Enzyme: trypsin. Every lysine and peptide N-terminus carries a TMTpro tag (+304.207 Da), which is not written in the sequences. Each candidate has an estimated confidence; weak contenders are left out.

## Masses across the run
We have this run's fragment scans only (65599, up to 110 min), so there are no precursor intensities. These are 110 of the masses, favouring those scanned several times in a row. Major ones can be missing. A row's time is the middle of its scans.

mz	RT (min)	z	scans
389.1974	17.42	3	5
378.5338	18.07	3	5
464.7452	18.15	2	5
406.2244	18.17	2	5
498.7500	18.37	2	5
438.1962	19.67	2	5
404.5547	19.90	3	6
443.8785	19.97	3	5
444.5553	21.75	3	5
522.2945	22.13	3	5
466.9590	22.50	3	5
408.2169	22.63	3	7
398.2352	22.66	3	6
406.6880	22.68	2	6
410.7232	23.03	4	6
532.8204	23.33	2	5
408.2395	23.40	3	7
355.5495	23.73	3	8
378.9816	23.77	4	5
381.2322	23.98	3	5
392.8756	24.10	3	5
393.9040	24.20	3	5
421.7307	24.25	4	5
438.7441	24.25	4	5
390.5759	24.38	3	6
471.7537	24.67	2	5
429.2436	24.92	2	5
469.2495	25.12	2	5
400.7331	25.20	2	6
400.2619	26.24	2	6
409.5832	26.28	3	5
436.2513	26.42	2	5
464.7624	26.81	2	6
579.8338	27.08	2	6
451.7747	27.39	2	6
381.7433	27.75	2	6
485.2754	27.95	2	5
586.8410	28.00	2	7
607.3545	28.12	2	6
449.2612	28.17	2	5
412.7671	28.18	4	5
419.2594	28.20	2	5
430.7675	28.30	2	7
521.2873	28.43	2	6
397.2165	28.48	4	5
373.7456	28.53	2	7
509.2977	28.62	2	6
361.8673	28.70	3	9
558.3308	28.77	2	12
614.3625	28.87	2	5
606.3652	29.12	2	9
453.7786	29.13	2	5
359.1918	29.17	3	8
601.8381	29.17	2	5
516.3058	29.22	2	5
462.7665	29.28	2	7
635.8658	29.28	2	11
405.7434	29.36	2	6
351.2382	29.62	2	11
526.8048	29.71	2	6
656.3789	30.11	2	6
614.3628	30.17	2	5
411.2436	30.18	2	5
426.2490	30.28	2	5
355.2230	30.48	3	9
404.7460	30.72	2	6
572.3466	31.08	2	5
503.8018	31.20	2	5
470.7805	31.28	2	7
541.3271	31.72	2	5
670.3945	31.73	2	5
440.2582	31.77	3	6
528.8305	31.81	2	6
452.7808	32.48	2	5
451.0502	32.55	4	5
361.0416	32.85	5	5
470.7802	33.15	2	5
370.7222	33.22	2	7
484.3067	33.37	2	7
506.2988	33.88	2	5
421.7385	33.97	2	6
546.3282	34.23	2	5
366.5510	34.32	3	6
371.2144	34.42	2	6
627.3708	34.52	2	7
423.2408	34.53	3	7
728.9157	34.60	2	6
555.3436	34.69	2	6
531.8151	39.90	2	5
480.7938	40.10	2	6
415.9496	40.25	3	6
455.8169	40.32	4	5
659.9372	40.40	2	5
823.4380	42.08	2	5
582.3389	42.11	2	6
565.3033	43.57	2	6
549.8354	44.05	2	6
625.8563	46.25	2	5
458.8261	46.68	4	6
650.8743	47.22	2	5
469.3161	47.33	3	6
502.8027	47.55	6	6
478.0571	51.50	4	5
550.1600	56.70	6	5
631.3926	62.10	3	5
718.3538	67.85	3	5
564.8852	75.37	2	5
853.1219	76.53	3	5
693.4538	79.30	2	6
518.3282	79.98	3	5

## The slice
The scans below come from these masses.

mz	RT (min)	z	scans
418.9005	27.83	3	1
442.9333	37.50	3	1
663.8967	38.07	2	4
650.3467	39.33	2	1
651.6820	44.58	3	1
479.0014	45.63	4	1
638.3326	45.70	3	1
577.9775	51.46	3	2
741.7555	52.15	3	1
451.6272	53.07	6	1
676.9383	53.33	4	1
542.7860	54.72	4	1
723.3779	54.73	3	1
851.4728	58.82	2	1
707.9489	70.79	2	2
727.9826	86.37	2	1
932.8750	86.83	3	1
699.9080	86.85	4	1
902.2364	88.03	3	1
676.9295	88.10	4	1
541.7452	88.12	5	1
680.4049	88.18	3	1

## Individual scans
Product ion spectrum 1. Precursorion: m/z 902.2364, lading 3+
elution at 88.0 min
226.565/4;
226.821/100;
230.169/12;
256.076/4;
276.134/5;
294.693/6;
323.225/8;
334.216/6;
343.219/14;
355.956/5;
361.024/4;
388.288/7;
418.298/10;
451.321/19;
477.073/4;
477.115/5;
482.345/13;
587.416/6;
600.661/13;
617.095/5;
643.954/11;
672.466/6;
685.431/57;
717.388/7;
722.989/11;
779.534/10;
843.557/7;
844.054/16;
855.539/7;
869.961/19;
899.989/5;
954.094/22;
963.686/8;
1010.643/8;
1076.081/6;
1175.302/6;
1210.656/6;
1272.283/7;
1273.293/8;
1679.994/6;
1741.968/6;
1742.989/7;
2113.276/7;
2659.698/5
Marked peaks: y1 at 451.321 | y2++ at 294.693 | y3 at 685.431 | y3++ at 343.219 | y5 at 855.539 | b1 at 418.298 | b3 at 963.686 | b3++ at 482.345 | b5++ at 587.416 | b6++ at 643.954 | b7++ at 672.466 | b8++ at 722.989 | b9++ at 779.534 | b10++ at 844.054 | b12++ at 954.094 | b13++ at 1010.643
First choice: LIKPLLGTLEYGLPHK
Reliability: near certain

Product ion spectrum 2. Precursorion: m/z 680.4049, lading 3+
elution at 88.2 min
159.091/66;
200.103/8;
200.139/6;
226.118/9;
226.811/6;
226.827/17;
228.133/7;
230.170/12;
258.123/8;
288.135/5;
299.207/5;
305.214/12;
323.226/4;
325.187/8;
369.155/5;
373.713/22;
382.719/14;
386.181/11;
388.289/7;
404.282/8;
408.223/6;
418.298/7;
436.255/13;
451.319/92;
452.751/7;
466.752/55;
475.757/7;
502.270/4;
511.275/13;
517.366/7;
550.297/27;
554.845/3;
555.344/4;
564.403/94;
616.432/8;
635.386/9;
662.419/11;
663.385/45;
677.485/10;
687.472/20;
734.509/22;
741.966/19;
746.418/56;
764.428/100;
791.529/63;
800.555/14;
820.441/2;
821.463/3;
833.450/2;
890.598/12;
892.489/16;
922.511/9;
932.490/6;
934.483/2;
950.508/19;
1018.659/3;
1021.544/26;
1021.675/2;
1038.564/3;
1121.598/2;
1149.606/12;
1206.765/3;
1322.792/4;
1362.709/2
Marked peaks: y1 at 451.319 | y2 at 564.403 | y3 at 677.485 | y4 at 734.509 | y5 at 791.529 | y6 at 890.598 | y7 at 1018.659 | b1 at 436.255 | b2 at 550.297 | b3 at 663.385 | b4 at 764.428 | b5 at 950.508 | b6 at 1021.544 | b7 at 1149.606 | b10 at 1362.709 | b4-H2O at 746.418 | b5-H2O at 932.490 | a3 at 635.386 | a5 at 922.511 | internal AQ at 200.103 | internal NL-CO at 200.139 | internal NL at 228.133 | internal WA at 258.123 | internal TW at 288.135 | internal WAQ at 386.181 | immonium W at 159.091 | whole tag at 305.214
First choice: MNLTWAQVGGILK
Reliability: near certain

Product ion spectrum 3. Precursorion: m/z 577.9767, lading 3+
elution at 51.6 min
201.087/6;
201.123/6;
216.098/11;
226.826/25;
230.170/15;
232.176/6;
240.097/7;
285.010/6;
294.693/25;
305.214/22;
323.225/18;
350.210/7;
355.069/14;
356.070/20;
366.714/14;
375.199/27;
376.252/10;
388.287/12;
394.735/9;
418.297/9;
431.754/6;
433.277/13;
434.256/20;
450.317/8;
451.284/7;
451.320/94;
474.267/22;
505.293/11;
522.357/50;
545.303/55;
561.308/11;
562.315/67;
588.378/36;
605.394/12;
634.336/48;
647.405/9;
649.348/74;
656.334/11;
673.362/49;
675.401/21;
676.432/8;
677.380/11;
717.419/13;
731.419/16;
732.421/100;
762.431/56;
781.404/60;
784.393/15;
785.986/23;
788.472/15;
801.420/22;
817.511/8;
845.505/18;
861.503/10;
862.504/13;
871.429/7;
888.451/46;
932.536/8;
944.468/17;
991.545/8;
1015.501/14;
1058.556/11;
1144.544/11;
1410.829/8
Marked peaks: y1 at 451.320 | y2 at 588.378 | y2++ at 294.693 | y3 at 717.419 | y4++ at 394.735 | b1 at 376.252 | b2 at 505.293 | b3 at 634.336 | b4 at 781.404 | b5 at 944.468 | b6 at 1015.501 | b7 at 1144.544 | y3-H2O++ at 350.210 | whole tag at 305.214
First choice: AEEFYAEHK
Reliability: near certain
Likely interfering peptide: EQLGLSQQAVAER, 3+, precursor 578.32. Ions: y3 at 375.199 | y4 at 474.267 | y5 at 545.303 | b2 at 562.315 | y6 at 673.362 | b3 at 675.401 | b4 at 732.421 | y7 at 801.420 | b5 at 845.505 | y8 at 888.451 | b6 at 932.536 | y10 at 1058.556

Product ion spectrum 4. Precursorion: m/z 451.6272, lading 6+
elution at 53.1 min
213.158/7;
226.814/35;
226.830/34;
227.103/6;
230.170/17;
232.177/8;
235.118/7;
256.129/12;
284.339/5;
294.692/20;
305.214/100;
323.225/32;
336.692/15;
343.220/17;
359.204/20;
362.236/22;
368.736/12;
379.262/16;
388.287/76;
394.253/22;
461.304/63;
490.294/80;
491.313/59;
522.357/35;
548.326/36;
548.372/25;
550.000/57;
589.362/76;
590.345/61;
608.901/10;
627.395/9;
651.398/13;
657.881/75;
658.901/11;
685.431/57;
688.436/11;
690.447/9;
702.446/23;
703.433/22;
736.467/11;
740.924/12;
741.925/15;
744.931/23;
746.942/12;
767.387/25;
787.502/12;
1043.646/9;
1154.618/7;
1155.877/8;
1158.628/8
Marked peaks: y2++ at 294.692 | y3 at 685.431 | y3++ at 343.220 | y5++ at 608.901 | y8++ at 736.467 | y8+++ at 491.313 | b1 at 362.236 | b2 at 490.294 | b3 at 589.362 | b4 at 702.446 | internal PGT at 256.129 | internal KPGT at 688.436 | internal GTVK at 690.447 | internal PGTVK at 787.502 | whole tag at 305.214
First choice: GQVLVKPGTVKPHK
Reliability: near certain

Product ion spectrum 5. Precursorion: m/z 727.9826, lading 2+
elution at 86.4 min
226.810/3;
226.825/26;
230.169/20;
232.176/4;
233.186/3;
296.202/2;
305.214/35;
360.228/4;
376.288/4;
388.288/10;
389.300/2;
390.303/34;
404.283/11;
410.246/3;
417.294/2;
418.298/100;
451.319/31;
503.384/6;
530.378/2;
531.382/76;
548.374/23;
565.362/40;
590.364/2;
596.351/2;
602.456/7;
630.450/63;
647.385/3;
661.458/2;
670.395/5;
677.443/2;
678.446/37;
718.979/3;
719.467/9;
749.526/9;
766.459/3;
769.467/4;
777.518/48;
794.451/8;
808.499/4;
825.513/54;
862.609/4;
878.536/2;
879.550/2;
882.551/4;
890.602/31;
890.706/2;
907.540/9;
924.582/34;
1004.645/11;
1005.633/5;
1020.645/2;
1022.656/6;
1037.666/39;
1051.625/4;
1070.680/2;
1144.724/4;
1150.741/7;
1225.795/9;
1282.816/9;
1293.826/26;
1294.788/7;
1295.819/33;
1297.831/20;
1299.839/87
Marked peaks: y1 at 451.319 | y5 at 890.602 | y6 at 1037.666 | b1 at 418.298 | b2 at 565.362 | b3 at 678.446 | b4 at 777.518 | b6 at 1004.645 | y6-NH3 at 1020.645 | a1 at 390.303 | a4 at 749.526 | prec-H2O++ at 718.979 | prec-NH3++ at 719.467 | internal FLV at 360.228 | whole tag at 305.214
First choice: LFLVNIK
Reliability: long shot
Likely interfering peptide: VWGFLPK, 2+, precursor 727.95. Ions: y2 at 548.374 | b2 at 590.364 | b3 at 647.385 | y3 at 661.458 | b4 at 794.451 | b5 at 907.540 | y6 at 1051.625

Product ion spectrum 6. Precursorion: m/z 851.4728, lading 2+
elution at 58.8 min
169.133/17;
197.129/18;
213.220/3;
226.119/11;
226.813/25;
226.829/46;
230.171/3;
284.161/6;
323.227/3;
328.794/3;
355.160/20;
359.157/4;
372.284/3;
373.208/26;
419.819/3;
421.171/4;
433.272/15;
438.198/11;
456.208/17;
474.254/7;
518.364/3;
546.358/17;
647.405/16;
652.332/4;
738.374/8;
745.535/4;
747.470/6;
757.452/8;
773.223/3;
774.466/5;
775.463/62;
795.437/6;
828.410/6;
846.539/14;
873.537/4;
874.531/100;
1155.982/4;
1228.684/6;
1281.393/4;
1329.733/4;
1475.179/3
Marked peaks: y4 at 373.208 | y5 at 474.254 | y8 at 828.410 | b1 at 433.272 | b2 at 546.358 | b3 at 647.405 | b4 at 775.463 | b5 at 874.531 | b8 at 1228.684 | b9 at 1329.733 | b4-H2O at 757.452 | a2 at 518.364 | a4 at 747.470 | a5 at 846.539 | internal VP-CO at 169.133 | internal VP at 197.129 | internal PQ at 226.119 | internal PVS at 284.161 | internal PQE at 355.160 | internal QET at 359.157 | internal PQET at 456.208 | internal PQETPV at 652.332
First choice: QITQVPQETPVSA
Reliability: near certain

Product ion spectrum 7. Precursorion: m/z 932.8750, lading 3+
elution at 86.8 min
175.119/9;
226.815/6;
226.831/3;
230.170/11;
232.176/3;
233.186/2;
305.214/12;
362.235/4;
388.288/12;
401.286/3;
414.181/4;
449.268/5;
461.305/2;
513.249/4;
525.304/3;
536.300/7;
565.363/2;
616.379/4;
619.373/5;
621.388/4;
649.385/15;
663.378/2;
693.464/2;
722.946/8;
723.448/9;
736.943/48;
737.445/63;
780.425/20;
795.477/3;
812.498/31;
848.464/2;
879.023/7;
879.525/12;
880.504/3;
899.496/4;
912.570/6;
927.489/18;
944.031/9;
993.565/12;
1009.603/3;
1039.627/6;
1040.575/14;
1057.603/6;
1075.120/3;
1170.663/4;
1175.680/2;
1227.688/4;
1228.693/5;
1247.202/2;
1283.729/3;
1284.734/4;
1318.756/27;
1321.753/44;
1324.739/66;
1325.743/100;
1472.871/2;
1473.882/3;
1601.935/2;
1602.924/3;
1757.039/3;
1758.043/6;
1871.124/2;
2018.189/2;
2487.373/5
Marked peaks: y1 at 175.119 | y3 at 401.286 | y5 at 616.379 | y7 at 812.498 | y9 at 1039.627 | y10 at 1170.663 | y11 at 1227.688 | y12 at 1324.739 | y13 at 1757.039 | y13++ at 879.023 | b1 at 362.235 | b2 at 449.268 | b3 at 536.300 | b4 at 649.385 | b5 at 780.425 | b6 at 927.489 | b7 at 1040.575 | b8 at 1472.871 | b8++ at 736.943 | y7-NH3 at 795.477 | a4 at 621.388 | a6 at 899.496 | internal PGMQ at 414.181 | internal PGMQV at 513.249 | internal PVSQL at 525.304 | internal FLK at 693.464 | whole tag at 305.214 | b8++ 13C at 737.445 | y13++ 13C at 879.525 | y11 13C at 1228.693 | y12 13C at 1325.743 | b8 13C at 1473.882 | y13 13C at 1758.043
First choice: GSSLMFLKPGMQVPVSQLIR
Reliability: near certain

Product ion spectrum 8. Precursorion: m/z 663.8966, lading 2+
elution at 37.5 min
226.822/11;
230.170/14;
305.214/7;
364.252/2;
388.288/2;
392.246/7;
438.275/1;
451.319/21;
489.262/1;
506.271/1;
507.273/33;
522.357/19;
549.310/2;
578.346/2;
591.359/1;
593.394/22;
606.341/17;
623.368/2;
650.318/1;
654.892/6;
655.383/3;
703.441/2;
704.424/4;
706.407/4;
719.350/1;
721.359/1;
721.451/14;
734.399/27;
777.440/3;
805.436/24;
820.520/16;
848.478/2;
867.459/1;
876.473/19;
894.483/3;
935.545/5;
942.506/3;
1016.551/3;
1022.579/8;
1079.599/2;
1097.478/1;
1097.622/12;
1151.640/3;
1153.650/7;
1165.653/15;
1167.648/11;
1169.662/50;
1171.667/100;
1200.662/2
Marked peaks: y1 at 451.319 | y2 at 522.357 | y3 at 593.394 | y4 at 721.451 | y5 at 820.520 | y6 at 935.545 | b1 at 392.246 | b2 at 507.273 | b3 at 606.341 | b4 at 734.399 | b5 at 805.436 | b6 at 876.473 | y4-H2O at 703.441 | y4-NH3 at 704.424 | b2-H2O at 489.262 | a1 at 364.252 | a3 at 578.346 | a4 at 706.407 | a5 at 777.440 | a6 at 848.478 | prec-H2O++ at 654.892 | prec-NH3++ at 655.383 | whole tag at 305.214
First choice: SDVQAAK
Reliability: near certain

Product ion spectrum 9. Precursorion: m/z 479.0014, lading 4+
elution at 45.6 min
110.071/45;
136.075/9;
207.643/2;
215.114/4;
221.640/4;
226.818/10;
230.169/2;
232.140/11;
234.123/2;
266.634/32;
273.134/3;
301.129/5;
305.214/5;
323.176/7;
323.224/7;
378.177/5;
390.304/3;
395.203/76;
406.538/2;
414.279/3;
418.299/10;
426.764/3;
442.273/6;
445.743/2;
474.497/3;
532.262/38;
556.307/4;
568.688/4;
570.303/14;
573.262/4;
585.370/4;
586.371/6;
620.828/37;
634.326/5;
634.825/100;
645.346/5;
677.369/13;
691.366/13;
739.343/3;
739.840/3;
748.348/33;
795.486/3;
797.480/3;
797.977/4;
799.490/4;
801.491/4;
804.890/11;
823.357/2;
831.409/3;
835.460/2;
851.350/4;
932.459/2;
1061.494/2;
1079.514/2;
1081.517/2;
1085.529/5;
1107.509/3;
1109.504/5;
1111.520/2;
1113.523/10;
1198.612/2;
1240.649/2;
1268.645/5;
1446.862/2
Marked peaks: y2 at 232.140 | y3 at 395.203 | y4 at 532.262 | y4++ at 266.634 | y5 at 645.346 | y5++ at 323.176 | y7 at 831.409 | y8 at 932.459 | y9 at 1061.494 | y10+++ at 406.538 | y12++ at 748.348 | b1 at 418.299 | b7++ at 570.303 | b8 at 1268.645 | b8++ at 634.825 | b9++ at 691.366 | y2-NH3 at 215.114 | y3-NH3 at 378.177 | y12-H2O++ at 739.343 | y12-NH3++ at 739.840 | b4-NH3 at 835.460 | a1 at 390.304 | a8 at 1240.649 | prec-H2O++++ at 474.497 | internal HY-CO at 273.134 | internal HY at 301.129 | immonium H at 110.071 | immonium Y at 136.075 | whole tag at 305.214
First choice: IYDRETGEIHYGR
Reliability: near certain

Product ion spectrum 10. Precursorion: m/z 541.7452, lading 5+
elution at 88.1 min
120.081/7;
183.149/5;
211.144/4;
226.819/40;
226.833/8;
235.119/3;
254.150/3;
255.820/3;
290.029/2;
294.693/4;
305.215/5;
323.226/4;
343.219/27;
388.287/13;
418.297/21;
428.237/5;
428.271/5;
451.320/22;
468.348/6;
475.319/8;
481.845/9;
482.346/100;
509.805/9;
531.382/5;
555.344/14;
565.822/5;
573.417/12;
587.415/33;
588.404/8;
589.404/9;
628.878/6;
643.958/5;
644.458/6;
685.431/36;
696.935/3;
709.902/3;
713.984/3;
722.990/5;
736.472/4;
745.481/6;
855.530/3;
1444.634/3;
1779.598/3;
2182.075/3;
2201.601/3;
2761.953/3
Same neutral mass as scan 1, in a different charge state and at about the same time. Recurring here: that scan's b5++, b6++, b8++, y1, y2++, y3, y3++ and y5.
Marked peaks: y1 at 451.320 | y2++ at 294.693 | y3 at 685.431 | y3++ at 343.219 | y5 at 855.530 | y5++ at 428.271 | y6++ at 509.805 | y10++ at 709.902 | b1 at 418.297 | b2 at 531.382 | b3++ at 482.346 | b5++ at 587.415 | b6++ at 643.958 | b8++ at 722.990 | b8-H2O++ at 713.984 | internal PL-CO at 183.149 | internal PL at 211.144 | internal PH at 235.119 | whole tag at 305.215 | b6++ 13C at 644.458
First choice: LIKPLLGTLEYGLPHK
Reliability: near certain

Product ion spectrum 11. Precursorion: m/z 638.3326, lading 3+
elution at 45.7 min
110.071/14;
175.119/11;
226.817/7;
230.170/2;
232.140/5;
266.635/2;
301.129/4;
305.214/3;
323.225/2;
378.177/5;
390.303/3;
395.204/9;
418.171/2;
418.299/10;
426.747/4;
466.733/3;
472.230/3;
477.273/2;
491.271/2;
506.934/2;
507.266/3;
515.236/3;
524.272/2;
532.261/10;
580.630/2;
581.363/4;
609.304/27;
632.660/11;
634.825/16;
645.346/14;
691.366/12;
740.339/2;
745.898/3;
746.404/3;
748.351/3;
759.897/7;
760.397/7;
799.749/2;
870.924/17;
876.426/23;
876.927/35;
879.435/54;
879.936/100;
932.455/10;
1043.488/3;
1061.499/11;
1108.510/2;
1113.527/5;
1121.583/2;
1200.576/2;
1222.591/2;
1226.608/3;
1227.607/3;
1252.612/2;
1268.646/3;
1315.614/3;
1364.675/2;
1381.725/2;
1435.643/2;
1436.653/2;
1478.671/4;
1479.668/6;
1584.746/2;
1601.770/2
Same neutral mass as scan 9, in a different charge state and at about the same time. Recurring here: that scan's y2, y3, y4, y4++, y5, y8, y9 and y12++.
Marked peaks: y1 at 175.119 | y2 at 232.140 | y3 at 395.204 | y4 at 532.261 | y4++ at 266.635 | y5 at 645.346 | y8 at 932.455 | y8++ at 466.733 | y9 at 1061.499 | y10++ at 609.304 | y12++ at 748.351 | b1 at 418.299 | b2 at 581.363 | b4++ at 426.747 | b5++ at 491.271 | b8 at 1268.646 | b8++ at 634.825 | b9 at 1381.725 | b9++ at 691.366 | b10++ at 759.897 | y3-NH3 at 378.177 | y4-NH3 at 515.236 | y9-H2O at 1043.488 | y10-NH3 at 1200.576 | y12-NH3 at 1478.671 | b7-H2O at 1121.583 | a1 at 390.303 | prec-NH3+++ at 632.660 | internal HY at 301.129 | immonium H at 110.071 | whole tag at 305.214 | b10++ 13C at 760.397 | y12-NH3 13C at 1479.668
First choice: IYDRETGEIHYGR
Reliability: near certain

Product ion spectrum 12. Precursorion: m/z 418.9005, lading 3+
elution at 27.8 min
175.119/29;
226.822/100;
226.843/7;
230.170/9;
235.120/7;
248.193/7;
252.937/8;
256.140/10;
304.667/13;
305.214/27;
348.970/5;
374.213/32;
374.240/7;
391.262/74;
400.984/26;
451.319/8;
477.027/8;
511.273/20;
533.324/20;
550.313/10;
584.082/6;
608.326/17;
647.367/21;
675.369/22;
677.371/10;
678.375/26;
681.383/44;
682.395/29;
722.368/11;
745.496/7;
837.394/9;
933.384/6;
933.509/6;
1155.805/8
Marked peaks: y1 at 175.119 | y3 at 374.213 | y4 at 511.273 | y4++ at 256.140 | y5 at 608.326 | y5++ at 304.667 | y6 at 722.368 | y7 at 837.394 | b2 at 533.324 | b3 at 647.367 | whole tag at 305.214
First choice: LDNPHQAR
Reliability: near certain

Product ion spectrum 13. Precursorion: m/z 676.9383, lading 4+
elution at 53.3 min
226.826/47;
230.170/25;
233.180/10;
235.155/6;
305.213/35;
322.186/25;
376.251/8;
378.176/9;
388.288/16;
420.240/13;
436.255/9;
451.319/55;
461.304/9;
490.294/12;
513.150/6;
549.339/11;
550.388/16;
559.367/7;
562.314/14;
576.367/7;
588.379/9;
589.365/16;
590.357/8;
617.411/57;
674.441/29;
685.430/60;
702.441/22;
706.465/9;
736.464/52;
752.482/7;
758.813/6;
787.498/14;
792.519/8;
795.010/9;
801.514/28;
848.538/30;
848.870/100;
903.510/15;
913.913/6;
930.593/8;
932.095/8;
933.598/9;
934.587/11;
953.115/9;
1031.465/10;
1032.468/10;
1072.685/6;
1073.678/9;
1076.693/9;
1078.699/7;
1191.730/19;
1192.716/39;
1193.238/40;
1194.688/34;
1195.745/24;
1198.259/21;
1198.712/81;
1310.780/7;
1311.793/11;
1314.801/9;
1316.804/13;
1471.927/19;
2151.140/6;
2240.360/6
The same neutral mass as scan 4, at another charge and at about the same time. Shared peaks include that scan's b2, b3, b4, y3 and y8++.
Marked peaks: y1 at 451.319 | y2 at 588.379 | y3 at 685.430 | y4++ at 559.367 | y8 at 1471.927 | y8++ at 736.464 | b2 at 490.294 | b3 at 589.365 | b4 at 702.441 | b5 at 801.514 | b6++ at 617.411 | b12+++ at 706.465 | internal PGTVK at 787.498 | whole tag at 305.213
First choice: GQVLVKPGTVKPHK
Reliability: near certain
Likely interfering peptide: DAAIEVK, 2+, precursor 677.41. Ions: y2 at 550.388 | b3 at 562.314 | y4 at 792.519 | b6 at 903.510 | y6 at 934.587

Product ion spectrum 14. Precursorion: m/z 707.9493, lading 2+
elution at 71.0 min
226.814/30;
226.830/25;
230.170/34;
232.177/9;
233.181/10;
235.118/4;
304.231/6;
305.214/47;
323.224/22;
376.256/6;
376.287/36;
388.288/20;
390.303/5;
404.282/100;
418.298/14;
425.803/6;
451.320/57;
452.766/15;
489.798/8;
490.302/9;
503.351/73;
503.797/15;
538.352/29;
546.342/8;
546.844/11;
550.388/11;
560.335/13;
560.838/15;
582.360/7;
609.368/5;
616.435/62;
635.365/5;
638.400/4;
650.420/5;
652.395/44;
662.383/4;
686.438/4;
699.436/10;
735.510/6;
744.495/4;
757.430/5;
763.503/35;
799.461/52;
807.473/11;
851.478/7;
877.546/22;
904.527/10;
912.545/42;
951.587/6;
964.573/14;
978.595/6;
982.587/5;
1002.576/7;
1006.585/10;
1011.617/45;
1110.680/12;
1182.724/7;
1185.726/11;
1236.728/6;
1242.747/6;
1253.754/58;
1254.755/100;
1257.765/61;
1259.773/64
Marked peaks: y1 at 451.320 | y2 at 538.352 | y3 at 652.395 | y4 at 799.461 | y5 at 912.545 | y6 at 1011.617 | b1 at 404.282 | b2 at 503.351 | b3 at 616.435 | b4 at 763.503 | b5 at 877.546 | b6 at 964.573 | y3-NH3 at 635.365 | a1 at 376.287 | a4 at 735.510 | prec-NH3++ at 699.436 | whole tag at 305.214
First choice: VVLFNSK
Reliability: near certain

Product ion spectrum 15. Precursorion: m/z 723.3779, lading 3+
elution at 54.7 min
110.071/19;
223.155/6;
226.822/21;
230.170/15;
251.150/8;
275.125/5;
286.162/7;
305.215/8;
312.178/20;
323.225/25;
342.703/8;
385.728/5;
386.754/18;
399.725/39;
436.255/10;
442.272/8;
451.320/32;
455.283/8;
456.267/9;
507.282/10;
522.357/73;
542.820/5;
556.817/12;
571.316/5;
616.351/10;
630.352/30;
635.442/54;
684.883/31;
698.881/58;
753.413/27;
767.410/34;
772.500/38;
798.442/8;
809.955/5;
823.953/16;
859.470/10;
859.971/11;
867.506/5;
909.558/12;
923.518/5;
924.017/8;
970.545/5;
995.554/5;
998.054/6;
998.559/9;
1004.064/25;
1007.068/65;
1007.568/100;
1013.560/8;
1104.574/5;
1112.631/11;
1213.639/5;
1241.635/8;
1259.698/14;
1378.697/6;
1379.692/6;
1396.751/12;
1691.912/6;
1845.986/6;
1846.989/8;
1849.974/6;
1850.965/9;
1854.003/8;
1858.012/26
Marked peaks: y2 at 312.178 | b1 at 442.272 | b2 at 571.316 | b2++ at 286.162 | b3++ at 342.703 | b4 at 798.442 | b4++ at 399.725 | b5++ at 456.267 | immonium H at 110.071 | whole tag at 305.215
First choice: HELNIVQNNEFVDHR
Reliability: very likely

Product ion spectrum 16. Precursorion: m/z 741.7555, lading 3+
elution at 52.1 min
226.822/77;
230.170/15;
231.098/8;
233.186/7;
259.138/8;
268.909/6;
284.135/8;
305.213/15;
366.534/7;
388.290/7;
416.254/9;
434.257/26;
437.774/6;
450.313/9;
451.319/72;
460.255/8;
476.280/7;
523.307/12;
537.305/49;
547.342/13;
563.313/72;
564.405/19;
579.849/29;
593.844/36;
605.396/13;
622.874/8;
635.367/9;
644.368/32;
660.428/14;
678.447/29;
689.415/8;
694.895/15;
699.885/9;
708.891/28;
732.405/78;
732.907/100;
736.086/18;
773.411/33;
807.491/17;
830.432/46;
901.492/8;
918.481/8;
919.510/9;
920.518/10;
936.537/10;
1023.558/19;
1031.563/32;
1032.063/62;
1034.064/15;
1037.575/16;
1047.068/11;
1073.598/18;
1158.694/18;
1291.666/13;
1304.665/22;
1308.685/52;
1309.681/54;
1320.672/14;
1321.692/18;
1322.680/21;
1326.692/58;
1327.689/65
Marked peaks: y1 at 451.319 | y2 at 564.405 | y3 at 678.447 | y4 at 807.491 | y5 at 936.537 | y6 at 1037.575 | b4++ at 416.254 | b7 at 1073.598 | b7++ at 537.305 | b8++ at 593.844 | b9++ at 644.368 | b10++ at 708.891 | b11++ at 773.411 | b12++ at 830.432 | y5-NH3 at 919.510 | y5-NH3++ at 460.255 | b9-H2O++ at 635.367 | b10-H2O++ at 699.885 | prec-NH3+++ at 736.086 | whole tag at 305.213 | y5-NH3 13C at 920.518
First choice: RQIEANGITEENIK
Reliability: near certain

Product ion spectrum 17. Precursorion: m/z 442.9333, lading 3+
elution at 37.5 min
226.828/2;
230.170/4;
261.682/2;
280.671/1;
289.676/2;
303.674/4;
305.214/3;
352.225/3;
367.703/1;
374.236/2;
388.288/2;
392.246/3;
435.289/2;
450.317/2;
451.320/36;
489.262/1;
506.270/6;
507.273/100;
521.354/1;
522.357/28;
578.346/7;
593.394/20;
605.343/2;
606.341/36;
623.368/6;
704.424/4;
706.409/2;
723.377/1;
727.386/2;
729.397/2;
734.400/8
The same neutral mass as scan 8, in a different charge state and at about the same time. Shared peaks include scan 8's b1, b2, b3, b4, y1, y2 and y3.
Marked peaks: y1 at 451.320 | y2 at 522.357 | y2++ at 261.682 | y3 at 593.394 | b1 at 392.246 | b2 at 507.273 | b3 at 606.341 | b4 at 734.400 | y4-NH3 at 704.424 | b2-H2O at 489.262 | a3 at 578.346 | a4 at 706.409 | whole tag at 305.214
First choice: SDVQAAK
Reliability: near certain

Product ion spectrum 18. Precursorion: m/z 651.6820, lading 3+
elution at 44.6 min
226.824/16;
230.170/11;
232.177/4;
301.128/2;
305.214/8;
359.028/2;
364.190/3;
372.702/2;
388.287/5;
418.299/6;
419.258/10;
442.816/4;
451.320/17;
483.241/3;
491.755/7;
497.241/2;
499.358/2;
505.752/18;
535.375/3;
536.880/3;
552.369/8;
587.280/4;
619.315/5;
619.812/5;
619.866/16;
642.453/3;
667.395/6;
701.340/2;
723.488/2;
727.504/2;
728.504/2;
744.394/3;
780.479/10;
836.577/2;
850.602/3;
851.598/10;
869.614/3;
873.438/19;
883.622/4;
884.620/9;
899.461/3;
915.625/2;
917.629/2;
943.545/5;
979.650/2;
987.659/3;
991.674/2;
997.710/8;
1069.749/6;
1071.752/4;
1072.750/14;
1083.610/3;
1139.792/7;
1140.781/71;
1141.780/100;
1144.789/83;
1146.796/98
Marked peaks: y1 at 451.320 | y2 at 552.369 | y3 at 667.395 | y4 at 780.479 | y5 at 943.545 | b1 at 419.258 | b4 at 744.394 | b5 at 873.438 | b6++ at 505.752 | b7++ at 587.280 | b9++ at 701.340 | b6-NH3++ at 497.241 | whole tag at 305.214
First choice: NPNNEHYLDTK
Reliability: near certain

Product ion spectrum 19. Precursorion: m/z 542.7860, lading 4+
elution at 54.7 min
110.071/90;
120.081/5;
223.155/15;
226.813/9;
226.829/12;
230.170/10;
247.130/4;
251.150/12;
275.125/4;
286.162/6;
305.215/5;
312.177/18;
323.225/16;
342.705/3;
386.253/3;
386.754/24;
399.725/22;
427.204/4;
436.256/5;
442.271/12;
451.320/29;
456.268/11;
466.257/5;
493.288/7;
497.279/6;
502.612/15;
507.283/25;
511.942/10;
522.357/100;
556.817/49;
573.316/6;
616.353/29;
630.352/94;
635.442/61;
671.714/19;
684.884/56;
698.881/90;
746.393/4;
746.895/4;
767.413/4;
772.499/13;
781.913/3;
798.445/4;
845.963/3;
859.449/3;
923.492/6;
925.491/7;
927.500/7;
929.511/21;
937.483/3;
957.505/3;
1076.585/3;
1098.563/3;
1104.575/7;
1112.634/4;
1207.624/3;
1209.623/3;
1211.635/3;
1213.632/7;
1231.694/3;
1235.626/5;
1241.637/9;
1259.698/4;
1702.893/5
Same neutral mass as scan 15, in a different charge state and at about the same time. Recurring here: scan 15's b1, b2++, b3++, b4, b4++, b5++ and y2.
Marked peaks: y2 at 312.177 | y3 at 427.204 | b1 at 442.271 | b2++ at 286.162 | b3++ at 342.705 | b4 at 798.445 | b4++ at 399.725 | b5++ at 456.268 | immonium H at 110.071 | immonium F at 120.081 | whole tag at 305.215
First choice: HELNIVQNNEFVDHR
Reliability: very likely

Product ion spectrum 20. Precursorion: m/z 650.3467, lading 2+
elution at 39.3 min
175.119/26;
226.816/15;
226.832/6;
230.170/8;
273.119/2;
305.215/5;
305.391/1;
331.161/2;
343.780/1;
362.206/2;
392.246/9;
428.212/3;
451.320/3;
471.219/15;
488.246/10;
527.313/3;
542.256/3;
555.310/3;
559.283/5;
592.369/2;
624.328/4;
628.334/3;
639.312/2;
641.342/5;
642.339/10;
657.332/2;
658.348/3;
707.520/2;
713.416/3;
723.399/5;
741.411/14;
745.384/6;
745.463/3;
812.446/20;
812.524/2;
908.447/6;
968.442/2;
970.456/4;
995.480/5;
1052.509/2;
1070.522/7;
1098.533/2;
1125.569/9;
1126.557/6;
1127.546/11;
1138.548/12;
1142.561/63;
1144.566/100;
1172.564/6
Marked peaks: y1 at 175.119 | y4 at 488.246 | y5 at 559.283 | y6 at 658.348 | y7 at 745.384 | y8 at 908.447 | b1 at 392.246 | b2 at 555.310 | b3 at 642.339 | b4 at 741.411 | b5 at 812.446 | b8 at 1125.569 | y2-NH3 at 273.119 | y4-NH3 at 471.219 | y5-NH3 at 542.256 | b3-H2O at 624.328 | b4-H2O at 723.399 | a2 at 527.313 | a4 at 713.416 | prec-H2O++ at 641.342 | whole tag at 305.215
First choice: SYSVAPTDR
Reliability: near certain

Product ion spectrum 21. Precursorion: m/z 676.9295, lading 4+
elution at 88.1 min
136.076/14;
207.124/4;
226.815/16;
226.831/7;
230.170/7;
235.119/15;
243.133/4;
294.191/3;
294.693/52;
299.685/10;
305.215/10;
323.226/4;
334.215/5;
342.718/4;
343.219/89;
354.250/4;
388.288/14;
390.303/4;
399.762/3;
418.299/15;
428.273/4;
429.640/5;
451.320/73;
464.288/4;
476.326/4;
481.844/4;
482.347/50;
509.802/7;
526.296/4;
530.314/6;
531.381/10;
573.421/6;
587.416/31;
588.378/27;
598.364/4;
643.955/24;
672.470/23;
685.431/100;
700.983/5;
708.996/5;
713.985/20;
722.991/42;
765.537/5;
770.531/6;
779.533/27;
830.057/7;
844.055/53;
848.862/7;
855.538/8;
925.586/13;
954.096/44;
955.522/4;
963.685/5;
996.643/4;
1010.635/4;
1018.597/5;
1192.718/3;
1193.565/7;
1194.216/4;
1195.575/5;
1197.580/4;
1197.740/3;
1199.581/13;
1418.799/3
The same neutral mass as scan 10, at another charge and at about the same time. Recurring here: that scan's b8++, y1, y2++, y3, y3++, y5, y5++ and y6++.
Marked peaks: y1 at 451.320 | y2 at 588.378 | y2++ at 294.693 | y3 at 685.431 | y3++ at 343.219 | y4++ at 399.762 | y5 at 855.538 | y5++ at 428.273 | y6 at 1018.597 | y6++ at 509.802 | y10 at 1418.799 | b1 at 418.299 | b2 at 531.381 | b3 at 963.685 | b3++ at 482.347 | b5++ at 587.416 | b6++ at 643.955 | b7++ at 672.470 | b8++ at 722.991 | b9++ at 779.533 | b10++ at 844.055 | b11++ at 925.586 | b12++ at 954.096 | b13++ at 1010.635 | b8-H2O++ at 713.985 | b9-H2O++ at 770.531 | a1 at 390.303 | internal PH-CO at 207.124 | internal PH at 235.119 | internal LE at 243.133 | immonium Y at 136.076 | whole tag at 305.215
First choice: LIKPLLGTLEYGLPHK
Reliability: near certain

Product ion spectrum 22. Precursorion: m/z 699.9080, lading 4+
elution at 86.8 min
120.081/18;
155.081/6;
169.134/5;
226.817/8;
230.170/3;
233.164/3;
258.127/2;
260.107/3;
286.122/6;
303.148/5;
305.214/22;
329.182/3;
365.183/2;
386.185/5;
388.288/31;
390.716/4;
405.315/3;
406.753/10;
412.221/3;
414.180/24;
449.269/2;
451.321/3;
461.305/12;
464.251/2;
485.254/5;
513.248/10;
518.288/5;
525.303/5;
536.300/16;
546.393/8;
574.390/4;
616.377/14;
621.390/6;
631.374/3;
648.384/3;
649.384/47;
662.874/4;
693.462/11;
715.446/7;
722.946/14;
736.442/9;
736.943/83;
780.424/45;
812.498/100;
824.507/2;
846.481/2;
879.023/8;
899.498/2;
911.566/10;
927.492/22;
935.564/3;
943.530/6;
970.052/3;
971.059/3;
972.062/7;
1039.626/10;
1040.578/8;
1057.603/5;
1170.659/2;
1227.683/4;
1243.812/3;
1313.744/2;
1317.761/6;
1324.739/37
The same neutral mass as scan 7, at another charge and at about the same time. The peaks in common include that scan's b8++, y5, y7, y9, y10, y11, y12 and y13++.
Marked peaks: y5 at 616.377 | y6 at 715.446 | y7 at 812.498 | y7++ at 406.753 | y8 at 911.566 | y9 at 1039.626 | y10 at 1170.659 | y11 at 1227.683 | y12 at 1324.739 | y12++ at 662.874 | y13++ at 879.023 | y14++ at 935.564 | b2 at 449.269 | b3 at 536.300 | b4 at 649.384 | b5 at 780.424 | b6 at 927.492 | b7 at 1040.578 | b8++ at 736.943 | b12++ at 943.530 | b3-H2O at 518.288 | b4-H2O at 631.374 | a4 at 621.390 | a6 at 899.498 | internal PG at 155.081 | internal MQ at 260.107 | internal PGM at 286.122 | internal SQL at 329.182 | internal PVSQ at 412.221 | internal PGMQ at 414.180 | internal PGMQV at 513.248 | internal PVSQL at 525.303 | internal LK at 546.393 | internal FLK at 693.462 | internal MFLK at 824.507 | immonium F at 120.081 | whole tag at 305.214
First choice: GSSLMFLKPGMQVPVSQLIR
Reliability: near certain

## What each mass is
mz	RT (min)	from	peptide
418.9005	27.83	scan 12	LDNPHQAR
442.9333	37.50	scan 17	SDVQAAK
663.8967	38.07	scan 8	SDVQAAK
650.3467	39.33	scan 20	SYSVAPTDR
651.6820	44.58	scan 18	NPNNEHYLDTK
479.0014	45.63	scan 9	IYDRETGEIHYGR
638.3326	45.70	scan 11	IYDRETGEIHYGR
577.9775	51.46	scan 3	AEEFYAEHK
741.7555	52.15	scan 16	RQIEANGITEENIK
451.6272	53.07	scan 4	GQVLVKPGTVKPHK
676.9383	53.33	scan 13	GQVLVKPGTVKPHK
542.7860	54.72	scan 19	HELNIVQNNEFVDHR
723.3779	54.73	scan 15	HELNIVQNNEFVDHR
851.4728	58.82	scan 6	QITQVPQETPVSA
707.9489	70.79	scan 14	VVLFNSK
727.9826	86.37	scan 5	LFLVNIK (only a guess)
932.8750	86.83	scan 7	GSSLMFLKPGMQVPVSQLIR
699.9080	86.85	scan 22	GSSLMFLKPGMQVPVSQLIR
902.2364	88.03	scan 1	LIKPLLGTLEYGLPHK
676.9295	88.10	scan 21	LIKPLLGTLEYGLPHK
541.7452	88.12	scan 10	LIKPLLGTLEYGLPHK
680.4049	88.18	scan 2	MNLTWAQVGGILK